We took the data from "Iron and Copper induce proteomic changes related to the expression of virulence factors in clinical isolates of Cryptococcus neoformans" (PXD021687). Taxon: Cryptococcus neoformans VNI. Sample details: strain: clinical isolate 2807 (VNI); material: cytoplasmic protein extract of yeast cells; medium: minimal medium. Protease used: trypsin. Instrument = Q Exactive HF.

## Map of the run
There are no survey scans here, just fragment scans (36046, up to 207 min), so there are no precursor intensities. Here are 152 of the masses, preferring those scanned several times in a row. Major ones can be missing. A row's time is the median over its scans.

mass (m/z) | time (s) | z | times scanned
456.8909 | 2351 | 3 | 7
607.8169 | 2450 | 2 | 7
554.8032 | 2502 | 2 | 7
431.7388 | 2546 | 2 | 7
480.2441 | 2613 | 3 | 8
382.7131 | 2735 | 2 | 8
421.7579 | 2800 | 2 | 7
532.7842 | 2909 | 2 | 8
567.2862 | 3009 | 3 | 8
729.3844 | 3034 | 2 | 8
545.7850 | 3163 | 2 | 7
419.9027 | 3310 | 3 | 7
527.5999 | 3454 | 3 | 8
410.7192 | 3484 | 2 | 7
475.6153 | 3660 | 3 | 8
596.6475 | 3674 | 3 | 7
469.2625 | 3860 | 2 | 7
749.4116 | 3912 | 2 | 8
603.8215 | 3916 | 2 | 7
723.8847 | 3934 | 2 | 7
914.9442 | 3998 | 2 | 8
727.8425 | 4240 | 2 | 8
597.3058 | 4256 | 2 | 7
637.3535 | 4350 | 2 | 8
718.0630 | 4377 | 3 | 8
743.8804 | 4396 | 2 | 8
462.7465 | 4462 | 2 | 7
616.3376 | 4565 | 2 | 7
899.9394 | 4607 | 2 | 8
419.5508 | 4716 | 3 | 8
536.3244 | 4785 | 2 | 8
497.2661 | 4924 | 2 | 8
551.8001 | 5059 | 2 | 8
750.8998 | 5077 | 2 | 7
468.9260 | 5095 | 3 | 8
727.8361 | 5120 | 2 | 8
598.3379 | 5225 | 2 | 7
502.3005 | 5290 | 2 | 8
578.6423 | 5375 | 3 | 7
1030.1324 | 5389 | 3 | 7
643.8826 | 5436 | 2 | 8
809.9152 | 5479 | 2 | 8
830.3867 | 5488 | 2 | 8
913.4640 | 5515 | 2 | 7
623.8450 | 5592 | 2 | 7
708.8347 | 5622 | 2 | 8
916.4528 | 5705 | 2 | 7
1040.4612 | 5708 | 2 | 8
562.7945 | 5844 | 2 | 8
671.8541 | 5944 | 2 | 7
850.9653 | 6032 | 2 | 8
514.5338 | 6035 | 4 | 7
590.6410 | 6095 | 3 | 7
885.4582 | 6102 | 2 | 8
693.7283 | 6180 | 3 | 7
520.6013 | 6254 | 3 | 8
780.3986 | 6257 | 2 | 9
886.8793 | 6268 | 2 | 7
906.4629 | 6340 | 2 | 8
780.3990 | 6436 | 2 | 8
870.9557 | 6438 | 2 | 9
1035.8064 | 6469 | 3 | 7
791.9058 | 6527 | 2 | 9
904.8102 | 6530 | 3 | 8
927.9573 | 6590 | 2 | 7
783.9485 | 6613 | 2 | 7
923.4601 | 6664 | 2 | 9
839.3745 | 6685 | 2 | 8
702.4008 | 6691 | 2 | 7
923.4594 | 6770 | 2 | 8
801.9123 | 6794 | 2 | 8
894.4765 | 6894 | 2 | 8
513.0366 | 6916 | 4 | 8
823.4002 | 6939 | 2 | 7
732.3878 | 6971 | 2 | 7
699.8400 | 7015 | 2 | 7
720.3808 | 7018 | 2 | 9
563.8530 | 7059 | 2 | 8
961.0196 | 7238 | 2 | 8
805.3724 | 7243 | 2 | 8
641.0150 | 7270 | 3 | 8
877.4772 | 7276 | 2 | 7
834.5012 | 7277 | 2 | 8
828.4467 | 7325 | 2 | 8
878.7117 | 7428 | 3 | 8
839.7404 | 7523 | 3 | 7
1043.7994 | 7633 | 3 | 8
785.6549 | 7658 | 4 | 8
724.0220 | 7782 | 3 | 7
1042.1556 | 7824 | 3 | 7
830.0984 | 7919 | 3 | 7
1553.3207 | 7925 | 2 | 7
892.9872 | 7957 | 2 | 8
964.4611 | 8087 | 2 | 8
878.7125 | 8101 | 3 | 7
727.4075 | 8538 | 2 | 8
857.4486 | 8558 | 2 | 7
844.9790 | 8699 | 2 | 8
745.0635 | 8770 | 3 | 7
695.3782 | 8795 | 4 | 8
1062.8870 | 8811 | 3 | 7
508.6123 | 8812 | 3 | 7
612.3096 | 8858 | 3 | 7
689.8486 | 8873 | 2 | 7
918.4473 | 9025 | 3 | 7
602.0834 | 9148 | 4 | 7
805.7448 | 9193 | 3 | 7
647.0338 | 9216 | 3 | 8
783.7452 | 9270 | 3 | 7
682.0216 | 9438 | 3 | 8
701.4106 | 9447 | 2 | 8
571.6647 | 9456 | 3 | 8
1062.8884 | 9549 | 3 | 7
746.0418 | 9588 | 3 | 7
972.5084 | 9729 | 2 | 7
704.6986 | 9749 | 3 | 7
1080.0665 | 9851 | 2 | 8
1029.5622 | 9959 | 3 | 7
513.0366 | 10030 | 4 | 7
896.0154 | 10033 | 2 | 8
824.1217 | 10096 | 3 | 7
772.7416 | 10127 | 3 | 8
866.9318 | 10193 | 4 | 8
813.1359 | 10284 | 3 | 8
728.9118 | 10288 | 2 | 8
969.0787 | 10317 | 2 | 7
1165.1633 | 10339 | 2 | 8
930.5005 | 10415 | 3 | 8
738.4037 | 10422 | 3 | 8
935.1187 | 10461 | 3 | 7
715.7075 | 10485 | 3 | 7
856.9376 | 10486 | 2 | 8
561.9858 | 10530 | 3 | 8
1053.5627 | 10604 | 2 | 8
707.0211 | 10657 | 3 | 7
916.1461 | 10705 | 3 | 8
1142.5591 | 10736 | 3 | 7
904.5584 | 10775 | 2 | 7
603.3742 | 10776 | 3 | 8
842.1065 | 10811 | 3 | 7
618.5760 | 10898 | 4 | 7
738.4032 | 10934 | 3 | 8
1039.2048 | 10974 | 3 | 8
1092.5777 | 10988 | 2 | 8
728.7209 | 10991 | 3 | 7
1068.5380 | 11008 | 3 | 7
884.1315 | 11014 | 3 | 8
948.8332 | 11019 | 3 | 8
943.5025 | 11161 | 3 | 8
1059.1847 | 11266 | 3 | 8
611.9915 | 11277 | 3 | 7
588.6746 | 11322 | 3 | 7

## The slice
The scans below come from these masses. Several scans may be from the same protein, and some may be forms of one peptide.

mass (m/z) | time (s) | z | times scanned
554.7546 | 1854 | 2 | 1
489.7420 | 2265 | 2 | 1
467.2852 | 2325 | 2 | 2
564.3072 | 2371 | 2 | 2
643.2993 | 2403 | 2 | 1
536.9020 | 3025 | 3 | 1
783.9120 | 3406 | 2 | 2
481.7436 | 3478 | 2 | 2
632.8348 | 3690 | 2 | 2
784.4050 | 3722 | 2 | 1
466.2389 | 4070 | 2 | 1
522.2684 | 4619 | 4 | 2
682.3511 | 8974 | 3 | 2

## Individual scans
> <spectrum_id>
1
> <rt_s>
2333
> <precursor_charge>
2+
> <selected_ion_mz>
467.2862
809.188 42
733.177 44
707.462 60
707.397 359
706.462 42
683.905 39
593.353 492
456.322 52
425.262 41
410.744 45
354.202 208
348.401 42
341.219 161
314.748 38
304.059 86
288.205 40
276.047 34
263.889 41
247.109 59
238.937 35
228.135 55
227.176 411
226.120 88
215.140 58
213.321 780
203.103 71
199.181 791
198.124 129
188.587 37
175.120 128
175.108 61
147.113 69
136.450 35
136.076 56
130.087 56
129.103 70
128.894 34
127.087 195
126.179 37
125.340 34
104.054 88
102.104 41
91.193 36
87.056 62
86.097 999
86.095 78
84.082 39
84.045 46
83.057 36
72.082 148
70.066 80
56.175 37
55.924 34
Peptide call: LINPAHLR (prob. 99%)
Peaks accounted for: 70.066 [P immonium] | 86.097 [L/I immonium] | 87.056 [N immonium] | 175.120 [y1] | 199.181 [a2] | 227.176 [b2] | 228.135 [int. IN] | 288.205 [y2] | 341.219 [b3] | 354.202 [y6^2] | 410.744 [y7^2] | 425.262 [y3] | 593.353 [y5] | 707.397 [y6]

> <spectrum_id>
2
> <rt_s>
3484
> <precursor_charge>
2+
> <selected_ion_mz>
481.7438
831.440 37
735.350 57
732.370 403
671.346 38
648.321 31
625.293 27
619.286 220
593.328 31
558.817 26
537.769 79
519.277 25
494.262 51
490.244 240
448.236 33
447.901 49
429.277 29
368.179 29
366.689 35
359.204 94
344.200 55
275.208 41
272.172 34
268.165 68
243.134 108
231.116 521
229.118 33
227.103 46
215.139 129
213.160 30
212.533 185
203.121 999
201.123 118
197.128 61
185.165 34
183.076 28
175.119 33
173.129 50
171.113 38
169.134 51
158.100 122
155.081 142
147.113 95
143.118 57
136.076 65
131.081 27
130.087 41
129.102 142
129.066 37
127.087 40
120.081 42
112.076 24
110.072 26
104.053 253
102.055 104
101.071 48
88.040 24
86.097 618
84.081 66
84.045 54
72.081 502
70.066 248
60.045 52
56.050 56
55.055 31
Peptide call: MVLEMSPR (prob. 99%)
Peaks accounted for: 60.045 [S immonium] | 70.066 [P immonium] | 72.081 [V immonium] | 84.045 [E-18 immonium] | 86.097 [L/I immonium] | 102.055 [E immonium] | 104.053 [M immonium] | 175.119 [y1] | 185.165 [int. VL-28] | 203.121 [a2] | 213.160 [int. VL] | 215.139 [int. LE-28] | 231.116 [b2] | 243.134 [int. LE] | 272.172 [y2] | 344.200 [b3] | 359.204 [y3] | 366.689 [y6^2] | 490.244 [y4] | 619.286 [y5] | 732.370 [y6] | 831.440 [y7]
Another precursor seems to contribute: VPGLPELSEDEKK [z=3] - 147.113 [y1] | 197.128 [b2] | 275.208 [y2] | 519.277 [y4] | 593.328 [b6] | 648.321 [y5] | 735.350 [y6]

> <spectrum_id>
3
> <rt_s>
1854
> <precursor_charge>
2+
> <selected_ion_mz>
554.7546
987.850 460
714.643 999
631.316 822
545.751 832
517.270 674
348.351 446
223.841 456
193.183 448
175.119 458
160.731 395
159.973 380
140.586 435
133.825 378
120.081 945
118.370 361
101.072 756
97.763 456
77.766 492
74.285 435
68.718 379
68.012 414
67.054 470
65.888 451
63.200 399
Peptide call: QDSFNDQVR (prob. 75%)
Peaks accounted for: 101.072 [a1] | 120.081 [F immonium] | 175.119 [y1] | 517.270 [y4] | 545.751 [p-18^2] | 631.316 [y5]

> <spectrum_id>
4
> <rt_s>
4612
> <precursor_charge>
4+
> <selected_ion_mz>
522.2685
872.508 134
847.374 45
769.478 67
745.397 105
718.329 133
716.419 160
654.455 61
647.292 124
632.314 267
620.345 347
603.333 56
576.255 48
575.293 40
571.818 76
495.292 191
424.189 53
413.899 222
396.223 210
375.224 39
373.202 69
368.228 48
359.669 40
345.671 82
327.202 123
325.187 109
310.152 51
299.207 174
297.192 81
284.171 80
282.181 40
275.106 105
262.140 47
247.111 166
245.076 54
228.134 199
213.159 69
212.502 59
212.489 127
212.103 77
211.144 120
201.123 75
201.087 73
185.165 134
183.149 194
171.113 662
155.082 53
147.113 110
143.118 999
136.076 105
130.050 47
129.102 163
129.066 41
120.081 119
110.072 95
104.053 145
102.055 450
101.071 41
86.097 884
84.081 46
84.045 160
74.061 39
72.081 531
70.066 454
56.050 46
Peptide call: AGYHFAAEPGGLAVLGYQHK (prob. 99%)
Peaks accounted for: 70.066 [P immonium] | 72.081 [V immonium] | 74.061 [y1^2] | 84.045 [E-18 immonium] | 84.081 [K-17 immonium] | 86.097 [L/I immonium] | 101.071 [a2] | 102.055 [E immonium] | 110.072 [H immonium] | 120.081 [F immonium] | 129.066 [b2] | 129.102 [y1-18] | 136.076 [Y immonium] | 143.118 [int. GL-28] | 147.113 [y1] | 155.082 [int. PG] | 171.113 [int. GL] | 185.165 [int. VL-28] | 201.087 [int. AE] | 212.103 [int. PGG] | 213.159 [int. VL] | 228.134 [int. GGL] | 284.171 [y2] | 325.187 [int. PGGL] | 359.669 [b7^2] | 373.202 [y6^2] | 396.223 [int. PGGLA] | 413.899 [y12^3] | 424.189 [b8^2] | 495.292 [int. PGGLAV] | 571.818 [y11^2] | 575.293 [y4] | 576.255 [b5] | 620.345 [y12^2] | 632.314 [y5] | 647.292 [b6] | 718.329 [b7] | 745.397 [y6] | 847.374 [b8]

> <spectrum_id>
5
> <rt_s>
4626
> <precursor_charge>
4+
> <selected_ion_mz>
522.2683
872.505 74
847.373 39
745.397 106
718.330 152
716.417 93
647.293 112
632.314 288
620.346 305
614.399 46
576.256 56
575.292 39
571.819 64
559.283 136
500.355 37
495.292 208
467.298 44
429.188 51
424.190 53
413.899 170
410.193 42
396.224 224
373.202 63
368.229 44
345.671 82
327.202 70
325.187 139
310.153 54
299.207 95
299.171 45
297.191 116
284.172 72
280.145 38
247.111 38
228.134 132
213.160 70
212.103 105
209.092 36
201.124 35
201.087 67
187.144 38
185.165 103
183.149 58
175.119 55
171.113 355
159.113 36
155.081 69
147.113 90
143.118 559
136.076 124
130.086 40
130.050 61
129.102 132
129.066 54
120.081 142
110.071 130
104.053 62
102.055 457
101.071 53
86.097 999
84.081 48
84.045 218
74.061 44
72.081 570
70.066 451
Same precursor as scan 4 and at about the same time. The peaks in common include that scan's y2, y4, y5, y6, y6^2, y11^2, y12^2 and y12^3.
Peptide call: AGYHFAAEPGGLAVLGYQHK (prob. 99%)
Peaks accounted for: 70.066 [P immonium] | 72.081 [V immonium] | 74.061 [y1^2] | 84.045 [E-18 immonium] | 84.081 [K-17 immonium] | 86.097 [L/I immonium] | 101.071 [a2] | 102.055 [E immonium] | 110.071 [H immonium] | 120.081 [F immonium] | 129.066 [b2] | 129.102 [y1-18] | 130.086 [y1-17] | 136.076 [Y immonium] | 143.118 [int. GL-28] | 147.113 [y1] | 155.081 [int. PG] | 171.113 [int. GL] | 185.165 [int. VL-28] | 201.087 [int. AE] | 212.103 [int. PGG] | 213.160 [int. VL] | 228.134 [int. GGL] | 284.172 [y2] | 299.171 [int. GGLA] | 325.187 [int. PGGL] | 373.202 [y6^2] | 396.224 [int. PGGLA] | 413.899 [y12^3] | 424.190 [b8^2] | 429.188 [b4] | 495.292 [int. PGGLAV] | 571.819 [y11^2] | 575.292 [y4] | 576.256 [b5] | 620.346 [y12^2] | 632.314 [y5] | 647.293 [b6] | 718.330 [b7] | 745.397 [y6] | 847.373 [b8]

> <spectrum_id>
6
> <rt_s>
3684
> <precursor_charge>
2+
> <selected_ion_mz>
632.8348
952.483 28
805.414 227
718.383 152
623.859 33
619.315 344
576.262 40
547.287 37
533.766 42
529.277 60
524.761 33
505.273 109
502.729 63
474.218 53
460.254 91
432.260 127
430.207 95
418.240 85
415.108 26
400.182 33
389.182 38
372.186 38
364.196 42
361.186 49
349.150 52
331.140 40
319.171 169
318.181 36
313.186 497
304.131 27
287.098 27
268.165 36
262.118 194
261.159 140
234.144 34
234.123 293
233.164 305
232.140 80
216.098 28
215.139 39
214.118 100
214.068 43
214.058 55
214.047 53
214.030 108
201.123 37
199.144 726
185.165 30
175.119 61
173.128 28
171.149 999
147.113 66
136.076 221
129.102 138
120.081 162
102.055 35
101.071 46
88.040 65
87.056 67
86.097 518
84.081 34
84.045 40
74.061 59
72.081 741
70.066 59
Peptide call: VVNFSVNSVSGR (prob. 99%)
Peaks accounted for: 72.081 [V immonium] | 87.056 [N immonium] | 120.081 [F immonium] | 171.149 [a2] | 175.119 [y1] | 199.144 [b2] | 214.118 [int. VN] | 232.140 [y2] | 234.123 [int. NF-28] | 262.118 [int. NF] | 313.186 [b3] | 319.171 [y3] | 331.140 [int. NFS-18] | 349.150 [int. NFS] | 361.186 [int. VNF] | 418.240 [y4] | 432.260 [a4] | 460.254 [b4] | 505.273 [y5] | 524.761 [y10-18^2] | 529.277 [b5-18] | 533.766 [y10^2] | 547.287 [b5] | 619.315 [y6] | 718.383 [y7] | 805.414 [y8] | 952.483 [y9]

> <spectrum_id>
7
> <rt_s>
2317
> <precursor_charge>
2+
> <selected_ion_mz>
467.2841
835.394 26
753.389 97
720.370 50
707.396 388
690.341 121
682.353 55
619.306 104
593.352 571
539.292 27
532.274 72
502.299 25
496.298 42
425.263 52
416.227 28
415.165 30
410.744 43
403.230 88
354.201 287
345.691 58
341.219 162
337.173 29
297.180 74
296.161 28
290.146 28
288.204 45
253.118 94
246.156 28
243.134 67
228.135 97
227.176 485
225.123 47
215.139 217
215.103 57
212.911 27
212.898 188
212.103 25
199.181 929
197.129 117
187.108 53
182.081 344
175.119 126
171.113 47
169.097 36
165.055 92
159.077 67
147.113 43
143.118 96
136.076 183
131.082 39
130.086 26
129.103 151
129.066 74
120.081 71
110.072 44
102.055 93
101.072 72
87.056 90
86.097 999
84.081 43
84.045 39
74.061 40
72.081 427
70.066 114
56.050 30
Same precursor as scan 1 and at about the same time. The peaks in common include that scan's b3, y1, y2, y3, y5, y6, y6^2 and y7^2.
Peptide call: LINPAHLR (prob. 99%)
Peaks accounted for: 70.066 [P immonium] | 86.097 [L/I immonium] | 87.056 [N immonium] | 110.072 [H immonium] | 169.097 [int. PA] | 175.119 [y1] | 199.181 [a2] | 212.103 [int. NP] | 227.176 [b2] | 228.135 [int. IN] | 288.204 [y2] | 297.180 [y5^2] | 341.219 [b3] | 345.691 [y6-17^2] | 354.201 [y6^2] | 410.744 [y7^2] | 425.263 [y3] | 496.298 [y4] | 593.352 [y5] | 707.396 [y6]

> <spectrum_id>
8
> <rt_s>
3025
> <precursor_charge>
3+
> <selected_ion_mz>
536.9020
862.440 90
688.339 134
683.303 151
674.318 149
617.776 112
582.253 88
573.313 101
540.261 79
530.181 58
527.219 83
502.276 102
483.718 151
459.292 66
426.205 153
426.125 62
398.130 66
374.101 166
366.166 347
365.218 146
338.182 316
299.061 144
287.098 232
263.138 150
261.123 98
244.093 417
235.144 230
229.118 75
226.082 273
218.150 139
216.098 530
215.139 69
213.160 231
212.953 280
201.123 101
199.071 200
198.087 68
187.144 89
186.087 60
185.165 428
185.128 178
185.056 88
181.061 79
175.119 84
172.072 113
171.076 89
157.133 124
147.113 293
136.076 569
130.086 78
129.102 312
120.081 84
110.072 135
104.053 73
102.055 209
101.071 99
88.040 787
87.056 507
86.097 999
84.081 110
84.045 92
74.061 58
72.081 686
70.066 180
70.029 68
Peptide call: NEGNDLDYDAHFAK (prob. 99%)
Peaks accounted for: 74.061 [y1^2] | 84.045 [E-18 immonium] | 84.081 [K-17 immonium] | 86.097 [L/I immonium] | 87.056 [a1] | 88.040 [D immonium] | 102.055 [E immonium] | 110.072 [H immonium] | 120.081 [F immonium] | 129.102 [y1-18] | 130.086 [y1-17] | 136.076 [Y immonium] | 147.113 [y1] | 172.072 [int. GN] | 201.123 [y2-17] | 216.098 [a2] | 218.150 [y2] | 226.082 [b2-18] | 229.118 [int. DL] | 244.093 [b2] | 287.098 [int. GND] | 365.218 [y3] | 398.130 [b4-17] | 426.205 [y7^2] | 483.718 [y8^2] | 502.276 [y4] | 530.181 [b5] | 540.261 [y9^2] | 573.313 [y5] | 683.303 [y12^2] | 688.339 [y6]

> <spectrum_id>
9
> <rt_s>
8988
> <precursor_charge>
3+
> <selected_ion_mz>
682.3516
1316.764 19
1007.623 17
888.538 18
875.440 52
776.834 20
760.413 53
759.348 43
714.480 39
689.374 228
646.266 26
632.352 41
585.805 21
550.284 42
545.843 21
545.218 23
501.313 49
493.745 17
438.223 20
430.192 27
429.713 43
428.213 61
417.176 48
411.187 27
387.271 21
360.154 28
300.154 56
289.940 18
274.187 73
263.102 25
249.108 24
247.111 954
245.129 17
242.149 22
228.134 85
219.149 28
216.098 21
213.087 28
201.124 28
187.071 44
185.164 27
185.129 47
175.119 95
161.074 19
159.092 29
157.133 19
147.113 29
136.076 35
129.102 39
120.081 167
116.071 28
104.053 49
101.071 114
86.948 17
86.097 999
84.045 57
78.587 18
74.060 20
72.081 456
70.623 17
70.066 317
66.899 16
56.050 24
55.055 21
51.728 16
Peptide call: no peptide assigned

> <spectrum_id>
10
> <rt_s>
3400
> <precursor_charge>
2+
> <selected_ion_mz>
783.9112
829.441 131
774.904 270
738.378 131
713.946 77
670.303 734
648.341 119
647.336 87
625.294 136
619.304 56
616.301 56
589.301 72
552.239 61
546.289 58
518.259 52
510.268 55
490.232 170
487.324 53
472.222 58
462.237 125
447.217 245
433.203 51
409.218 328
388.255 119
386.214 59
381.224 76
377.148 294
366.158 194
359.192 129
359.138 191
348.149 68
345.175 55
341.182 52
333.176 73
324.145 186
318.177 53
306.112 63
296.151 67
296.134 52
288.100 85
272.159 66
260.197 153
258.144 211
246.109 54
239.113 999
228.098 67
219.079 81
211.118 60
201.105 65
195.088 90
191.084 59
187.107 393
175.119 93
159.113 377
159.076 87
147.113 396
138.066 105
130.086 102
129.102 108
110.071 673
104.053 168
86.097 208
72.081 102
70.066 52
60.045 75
Peptide call: HTGITDIPLTANGEK (prob. 99%)
Peaks accounted for: 70.066 [P immonium] | 86.097 [L/I immonium] | 110.071 [H immonium] | 129.102 [y1-18] | 130.086 [y1-17] | 147.113 [y1] | 159.076 [int. TG] | 211.118 [a2] | 239.113 [b2] | 258.144 [y2-18] | 272.159 [int. TGI] | 296.134 [b3] | 333.176 [y3] | 381.224 [a4] | 409.218 [b4] | 447.217 [y4] | 510.268 [b5] | 518.259 [y5] | 619.304 [y6] | 625.294 [b6] | 738.378 [b7] | 774.904 [p-18^2] | 829.441 [y8]

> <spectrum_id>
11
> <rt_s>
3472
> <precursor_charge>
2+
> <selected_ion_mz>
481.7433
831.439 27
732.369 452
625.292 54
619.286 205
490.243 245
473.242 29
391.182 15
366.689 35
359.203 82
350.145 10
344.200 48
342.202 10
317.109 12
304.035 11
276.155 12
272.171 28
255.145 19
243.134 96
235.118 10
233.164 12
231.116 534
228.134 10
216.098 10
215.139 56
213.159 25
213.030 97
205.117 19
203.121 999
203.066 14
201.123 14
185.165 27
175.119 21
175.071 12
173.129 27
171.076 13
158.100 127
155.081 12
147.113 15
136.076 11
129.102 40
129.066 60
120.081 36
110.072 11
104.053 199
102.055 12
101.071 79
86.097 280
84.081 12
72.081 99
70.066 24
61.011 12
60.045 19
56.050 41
Same precursor as scan 2 and at about the same time. Recurring here: that scan's y1, y2, y3, y4, y5, y6, y6^2 and y7.
Peptide call: MVLEMSPR (prob. 99%)
Peaks accounted for: 60.045 [S immonium] | 70.066 [P immonium] | 72.081 [V immonium] | 86.097 [L/I immonium] | 102.055 [E immonium] | 104.053 [M immonium] | 175.119 [y1] | 185.165 [int. VL-28] | 203.121 [a2] | 213.159 [int. VL] | 215.139 [int. LE-28] | 231.116 [b2] | 243.134 [int. LE] | 255.145 [y2-17] | 272.171 [y2] | 342.202 [int. VLE] | 344.200 [b3] | 359.203 [y3] | 366.689 [y6^2] | 473.242 [b4] | 490.243 [y4] | 619.286 [y5] | 732.369 [y6] | 831.439 [y7]

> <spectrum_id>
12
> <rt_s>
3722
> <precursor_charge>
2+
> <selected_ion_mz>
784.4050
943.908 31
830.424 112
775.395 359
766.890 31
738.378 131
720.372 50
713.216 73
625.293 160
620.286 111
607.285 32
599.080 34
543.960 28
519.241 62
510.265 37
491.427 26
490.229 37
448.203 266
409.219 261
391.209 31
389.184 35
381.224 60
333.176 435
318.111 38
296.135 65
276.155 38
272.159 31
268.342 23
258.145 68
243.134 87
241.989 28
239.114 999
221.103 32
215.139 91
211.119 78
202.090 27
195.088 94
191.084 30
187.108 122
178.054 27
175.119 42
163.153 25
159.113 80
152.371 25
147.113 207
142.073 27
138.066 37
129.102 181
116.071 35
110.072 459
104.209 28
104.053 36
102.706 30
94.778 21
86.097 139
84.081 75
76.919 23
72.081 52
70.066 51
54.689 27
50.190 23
Compared with scan 10, the neutral mass is about 0.99 Da heavier. Recurring here: that scan's b2, b3, b4, b5, b6, b7, y1 and y3. Shifted by that mass: scan 10's y4 to 448.203, y5 to 519.241, y6 to 620.286, y8 to 830.424.
Peptide call: HTGITDIPLTAN(+0.98)GEK (prob. 99%)
Peaks accounted for: 70.066 [P immonium] | 84.081 [K-17 immonium] | 86.097 [L/I immonium] | 110.072 [H immonium] | 129.102 [y1-18] | 147.113 [y1] | 211.119 [a2] | 215.139 [int. IT] | 221.103 [b2-18] | 239.114 [b2] | 258.145 [y2-18] | 272.159 [int. TGI] | 276.155 [y2] | 296.135 [b3] | 333.176 [y3] | 381.224 [a4] | 391.209 [b4-18] | 409.219 [b4] | 448.203 [y4] | 510.265 [b5] | 519.241 [y5] | 607.285 [b6-18] | 620.286 [y6] | 625.293 [b6] | 720.372 [b7-18] | 738.378 [b7] | 775.395 [p-18^2] | 830.424 [y8]

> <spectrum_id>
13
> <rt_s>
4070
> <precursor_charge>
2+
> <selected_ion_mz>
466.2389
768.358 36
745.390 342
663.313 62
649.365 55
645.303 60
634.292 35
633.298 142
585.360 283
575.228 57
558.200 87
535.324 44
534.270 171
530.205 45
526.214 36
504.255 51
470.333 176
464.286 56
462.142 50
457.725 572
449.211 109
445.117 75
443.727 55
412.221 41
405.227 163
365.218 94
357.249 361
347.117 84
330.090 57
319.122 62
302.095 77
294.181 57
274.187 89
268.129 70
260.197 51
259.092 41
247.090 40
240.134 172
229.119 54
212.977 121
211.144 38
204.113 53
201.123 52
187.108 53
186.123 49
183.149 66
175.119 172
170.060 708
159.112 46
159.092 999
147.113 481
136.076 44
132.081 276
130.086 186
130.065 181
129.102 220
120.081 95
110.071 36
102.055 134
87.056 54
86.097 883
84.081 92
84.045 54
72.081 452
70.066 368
Peptide call: WC(+57.02)DLPIK (prob. 99%)
Peaks accounted for: 70.066 [P immonium] | 84.081 [K-17 immonium] | 86.097 [L/I immonium] | 129.102 [y1-18] | 130.086 [y1-17] | 147.113 [y1] | 159.092 [W immonium] | 183.149 [int. LP-28] | 201.123 [int. DL-28] | 211.144 [int. LP] | 229.119 [int. DL] | 260.197 [y2] | 319.122 [a2] | 347.117 [b2] | 357.249 [y3] | 457.725 [p-17^2] | 462.142 [b3] | 470.333 [y4] | 575.228 [b4] | 585.360 [y5] | 745.390 [y6]
Another precursor seems to contribute: ARFEEINAVAFK [z=3] - 294.181 [y2] | 365.218 [y3] | 464.286 [y4] | 504.255 [b4] | 535.324 [y5] | 633.298 [b5] | 649.365 [y6]

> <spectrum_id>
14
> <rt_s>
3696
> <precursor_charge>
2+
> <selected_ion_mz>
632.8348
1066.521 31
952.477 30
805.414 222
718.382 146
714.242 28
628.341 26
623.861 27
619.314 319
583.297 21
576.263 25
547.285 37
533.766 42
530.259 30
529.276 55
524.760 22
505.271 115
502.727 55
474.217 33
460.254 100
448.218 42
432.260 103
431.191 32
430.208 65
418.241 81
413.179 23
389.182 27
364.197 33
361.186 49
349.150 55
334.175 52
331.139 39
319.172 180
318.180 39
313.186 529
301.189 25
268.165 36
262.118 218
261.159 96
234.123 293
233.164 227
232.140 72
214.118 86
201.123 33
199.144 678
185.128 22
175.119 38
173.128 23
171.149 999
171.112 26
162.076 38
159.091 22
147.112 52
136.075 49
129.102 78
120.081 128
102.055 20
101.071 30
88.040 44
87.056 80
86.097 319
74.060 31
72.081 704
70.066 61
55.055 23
The same precursor as scan 6 and at about the same time. The peaks in common include that scan's y3, y4, y5, y6, y7, y8, y9 and y10^2.
Peptide call: VVNFSVNSVSGR (prob. 99%)
Peaks accounted for: 72.081 [V immonium] | 87.056 [N immonium] | 120.081 [F immonium] | 171.149 [a2] | 175.119 [y1] | 199.144 [b2] | 214.118 [int. VN] | 232.140 [y2] | 234.123 [int. NF-28] | 262.118 [int. NF] | 313.186 [b3] | 319.172 [y3] | 331.139 [int. NFS-18] | 334.175 [int. FSV] | 349.150 [int. NFS] | 361.186 [int. VNF] | 418.241 [y4] | 432.260 [a4] | 448.218 [int. VNFS] | 460.254 [b4] | 505.271 [y5] | 524.760 [y10-18^2] | 529.276 [b5-18] | 530.259 [b5-17] | 533.766 [y10^2] | 547.285 [b5] | 583.297 [y11^2] | 619.314 [y6] | 628.341 [b6-18] | 718.382 [y7] | 805.414 [y8] | 952.477 [y9] | 1066.521 [y10]

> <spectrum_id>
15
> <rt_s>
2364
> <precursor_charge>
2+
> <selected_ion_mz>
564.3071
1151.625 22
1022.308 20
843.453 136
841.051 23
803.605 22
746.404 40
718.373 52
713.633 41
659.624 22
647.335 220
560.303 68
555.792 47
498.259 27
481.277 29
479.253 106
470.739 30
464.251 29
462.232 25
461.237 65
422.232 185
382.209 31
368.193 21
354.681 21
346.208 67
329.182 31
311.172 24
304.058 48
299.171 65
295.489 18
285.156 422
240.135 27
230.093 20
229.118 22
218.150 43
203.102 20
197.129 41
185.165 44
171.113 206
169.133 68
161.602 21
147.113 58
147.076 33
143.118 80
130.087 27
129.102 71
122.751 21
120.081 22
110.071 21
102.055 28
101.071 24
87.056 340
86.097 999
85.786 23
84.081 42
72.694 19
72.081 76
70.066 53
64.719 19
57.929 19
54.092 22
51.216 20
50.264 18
Peptide call: IGNPVSVDQAK (prob. 99%)
Peaks accounted for: 70.066 [P immonium] | 72.081 [V immonium] | 84.081 [K-17 immonium] | 86.097 [L/I immonium] | 87.056 [N immonium] | 101.071 [Q immonium] | 129.102 [y1-18] | 130.087 [y1-17] | 143.118 [a2] | 147.113 [y1] | 169.133 [int. PV-28] | 171.113 [b2] | 197.129 [int. PV] | 218.150 [y2] | 285.156 [b3] | 311.172 [int. NPV] | 329.182 [y3-17] | 346.208 [y3] | 368.193 [int. GNPV] | 382.209 [b4] | 422.232 [y8^2] | 461.237 [y4] | 464.251 [b5-17] | 470.739 [y9-17^2] | 479.253 [y9^2] | 481.277 [b5] | 498.259 [int. PVSVD] | 555.792 [p-17^2] | 560.303 [y5] | 647.335 [y6] | 746.404 [y7] | 843.453 [y8]

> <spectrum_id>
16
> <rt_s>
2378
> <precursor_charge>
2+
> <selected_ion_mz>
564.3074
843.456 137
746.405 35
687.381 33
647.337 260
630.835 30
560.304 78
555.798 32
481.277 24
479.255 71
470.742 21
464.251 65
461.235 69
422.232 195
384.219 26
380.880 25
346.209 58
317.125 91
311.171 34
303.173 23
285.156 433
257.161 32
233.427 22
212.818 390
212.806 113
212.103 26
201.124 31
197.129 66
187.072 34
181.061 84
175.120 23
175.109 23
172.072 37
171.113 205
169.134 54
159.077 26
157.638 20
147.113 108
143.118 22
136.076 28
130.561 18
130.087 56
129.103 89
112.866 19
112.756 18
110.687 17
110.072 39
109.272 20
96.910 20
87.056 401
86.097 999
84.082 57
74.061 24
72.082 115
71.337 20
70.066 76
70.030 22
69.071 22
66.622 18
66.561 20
The same precursor as scan 15 and at about the same time. Shared peaks include scan 15's y3, y4, y5, y6, y7, y8, y8^2 and y9^2.
Peptide call: IGNPVSVDQAK (prob. 99%)
Peaks accounted for: 70.066 [P immonium] | 72.082 [V immonium] | 84.082 [K-17 immonium] | 86.097 [L/I immonium] | 87.056 [N immonium] | 129.103 [y1-18] | 130.087 [y1-17] | 143.118 [a2] | 147.113 [y1] | 169.134 [int. PV-28] | 171.113 [b2] | 172.072 [int. GN] | 197.129 [int. PV] | 201.124 [y2-17] | 212.103 [int. NP] | 257.161 [a3] | 285.156 [b3] | 311.171 [int. NPV] | 346.209 [y3] | 422.232 [y8^2] | 461.235 [y4] | 464.251 [b5-17] | 470.742 [y9-17^2] | 479.255 [y9^2] | 481.277 [b5] | 555.798 [p-17^2] | 560.304 [y5] | 647.337 [y6] | 746.405 [y7] | 843.456 [y8]

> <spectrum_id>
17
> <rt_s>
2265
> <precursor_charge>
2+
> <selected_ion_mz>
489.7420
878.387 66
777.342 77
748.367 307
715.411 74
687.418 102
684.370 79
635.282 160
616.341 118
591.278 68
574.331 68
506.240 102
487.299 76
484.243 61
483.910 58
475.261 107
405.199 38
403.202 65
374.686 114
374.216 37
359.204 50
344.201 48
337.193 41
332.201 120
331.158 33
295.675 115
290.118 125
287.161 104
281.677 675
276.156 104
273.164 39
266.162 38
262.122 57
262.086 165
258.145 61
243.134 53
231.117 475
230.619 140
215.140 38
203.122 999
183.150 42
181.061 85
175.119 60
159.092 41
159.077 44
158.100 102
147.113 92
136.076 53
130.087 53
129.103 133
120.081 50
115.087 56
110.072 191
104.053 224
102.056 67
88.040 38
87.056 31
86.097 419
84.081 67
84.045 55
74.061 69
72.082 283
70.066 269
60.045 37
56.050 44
Relative to scan 2, the neutral mass is about 16.00 Da heavier. Recurring here: that scan's b2, b3, y1 and y3. Moved by the same mass, divided by the ion's charge: scan 2's y4 to 506.240, y5 to 635.282, y6 to 748.367, y6^2 to 374.686.
Peptide call: MVLEM(+15.99)SPR (prob. 99%)
Peaks accounted for: 60.045 [S immonium] | 70.066 [P immonium] | 72.082 [V immonium] | 84.045 [E-18 immonium] | 86.097 [L/I immonium] | 102.056 [E immonium] | 104.053 [M immonium] | 175.119 [y1] | 203.122 [a2] | 215.140 [int. LE-28] | 231.117 [b2] | 243.134 [int. LE] | 344.201 [b3] | 359.204 [y3] | 374.686 [y6^2] | 506.240 [y4] | 635.282 [y5] | 684.370 [y6-64] | 748.367 [y6]
Another precursor seems to contribute: HKNPLTGEWEEK [z=3] - 147.113 [y1] | 266.162 [b2] | 276.156 [y2] | 405.199 [y3] | 591.278 [y4] | 777.342 [y6] | 878.387 [y7]

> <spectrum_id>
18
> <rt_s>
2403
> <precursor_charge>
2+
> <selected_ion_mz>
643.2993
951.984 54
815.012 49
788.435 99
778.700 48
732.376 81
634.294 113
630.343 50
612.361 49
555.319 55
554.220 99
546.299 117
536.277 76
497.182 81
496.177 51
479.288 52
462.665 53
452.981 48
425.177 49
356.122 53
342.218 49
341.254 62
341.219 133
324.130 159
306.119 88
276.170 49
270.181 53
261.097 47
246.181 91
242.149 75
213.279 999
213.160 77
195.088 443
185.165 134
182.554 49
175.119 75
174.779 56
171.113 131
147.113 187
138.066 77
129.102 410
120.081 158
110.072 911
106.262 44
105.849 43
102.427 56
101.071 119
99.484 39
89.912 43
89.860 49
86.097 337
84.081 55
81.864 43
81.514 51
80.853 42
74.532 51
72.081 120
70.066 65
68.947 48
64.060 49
Peptide call: HGETEWSLNGR (prob. 99%)
Peaks accounted for: 86.097 [L/I immonium] | 110.072 [H immonium] | 175.119 [y1] | 195.088 [b2] | 306.119 [b3-18] | 324.130 [b3] | 425.177 [b4] | 546.299 [y5] | 554.220 [b5] | 634.294 [p-18^2] | 732.376 [y6]

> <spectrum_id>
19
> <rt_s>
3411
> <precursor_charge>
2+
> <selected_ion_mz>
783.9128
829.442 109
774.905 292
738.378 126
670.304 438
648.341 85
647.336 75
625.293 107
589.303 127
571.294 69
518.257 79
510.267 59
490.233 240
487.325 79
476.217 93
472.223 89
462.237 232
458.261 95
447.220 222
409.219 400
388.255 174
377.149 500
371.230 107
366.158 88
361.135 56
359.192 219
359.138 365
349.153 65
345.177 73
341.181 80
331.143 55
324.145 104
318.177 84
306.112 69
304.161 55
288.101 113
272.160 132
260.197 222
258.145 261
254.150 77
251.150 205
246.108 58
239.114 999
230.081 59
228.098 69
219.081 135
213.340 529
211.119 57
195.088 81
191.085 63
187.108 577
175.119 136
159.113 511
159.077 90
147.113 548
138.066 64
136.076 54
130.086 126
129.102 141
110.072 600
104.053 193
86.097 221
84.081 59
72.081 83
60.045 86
The same precursor as scan 10 and at about the same time. Shared peaks include scan 10's b4, b5, b6, b7, y1, y4, y5 and y8.
Peptide call: HTGITDIPLTANGEK (prob. 99%)
Peaks accounted for: 84.081 [K-17 immonium] | 86.097 [L/I immonium] | 110.072 [H immonium] | 129.102 [y1-18] | 130.086 [y1-17] | 147.113 [y1] | 211.119 [a2] | 239.114 [b2] | 254.150 [int. TGI-18] | 258.145 [y2-18] | 272.160 [int. TGI] | 409.219 [b4] | 447.220 [y4] | 510.267 [b5] | 518.257 [y5] | 571.294 [y11-17^2] | 625.293 [b6] | 738.378 [b7] | 774.905 [p-18^2] | 829.442 [y8]

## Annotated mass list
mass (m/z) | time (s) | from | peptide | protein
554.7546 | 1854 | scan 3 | QDSFNDQVR (uncertain) | Replication protein A subunit (J9VNK9), if the peptide is right
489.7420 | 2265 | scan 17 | MVLEM(+15.99)SPR | Phosphoglycerate mutase (J9VP01)
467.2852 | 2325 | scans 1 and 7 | LINPAHLR | Phosphoglycerate mutase (J9VP01)
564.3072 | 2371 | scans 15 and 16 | IGNPVSVDQAK | Replication protein A subunit (J9VNK9)
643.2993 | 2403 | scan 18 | HGETEWSLNGR | Phosphoglycerate mutase (J9VP01)
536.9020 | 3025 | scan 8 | NEGNDLDYDAHFAK | Replication protein A subunit (J9VNK9)
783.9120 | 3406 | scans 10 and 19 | HTGITDIPLTANGEK | Phosphoglycerate mutase (J9VP01)
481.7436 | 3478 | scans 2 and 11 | MVLEMSPR | Phosphoglycerate mutase (J9VP01)
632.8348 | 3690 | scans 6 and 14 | VVNFSVNSVSGR | Replication protein A subunit (J9VNK9)
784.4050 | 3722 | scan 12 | HTGITDIPLTAN(+0.98)GEK | Phosphoglycerate mutase (J9VP01)
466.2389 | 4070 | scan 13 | WC(+57.02)DLPIK | Phosphoglycerate mutase (J9VP01)
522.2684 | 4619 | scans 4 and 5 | AGYHFAAEPGGLAVLGYQHK | Phosphoglycerate mutase (J9VP01)
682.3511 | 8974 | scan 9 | unknown | -

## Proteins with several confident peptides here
- Scans 1, 2, 4, 5, 7, 10, 11, 12, 13, 17, 18 and 19: 6 peptides of Phosphoglycerate mutase (CNAG_05892, J9VP01). These scans cover residues 14-47, 54-61 and 187-213 of its 234 residues.
- Scans 6, 8, 14, 15 and 16: 3 peptides of Replication protein A subunit (CNAG_01144, J9VNK9). These scans cover residues 82-93, 111-121 and 549-562 of its 613 residues. Scan 3 may belong here too.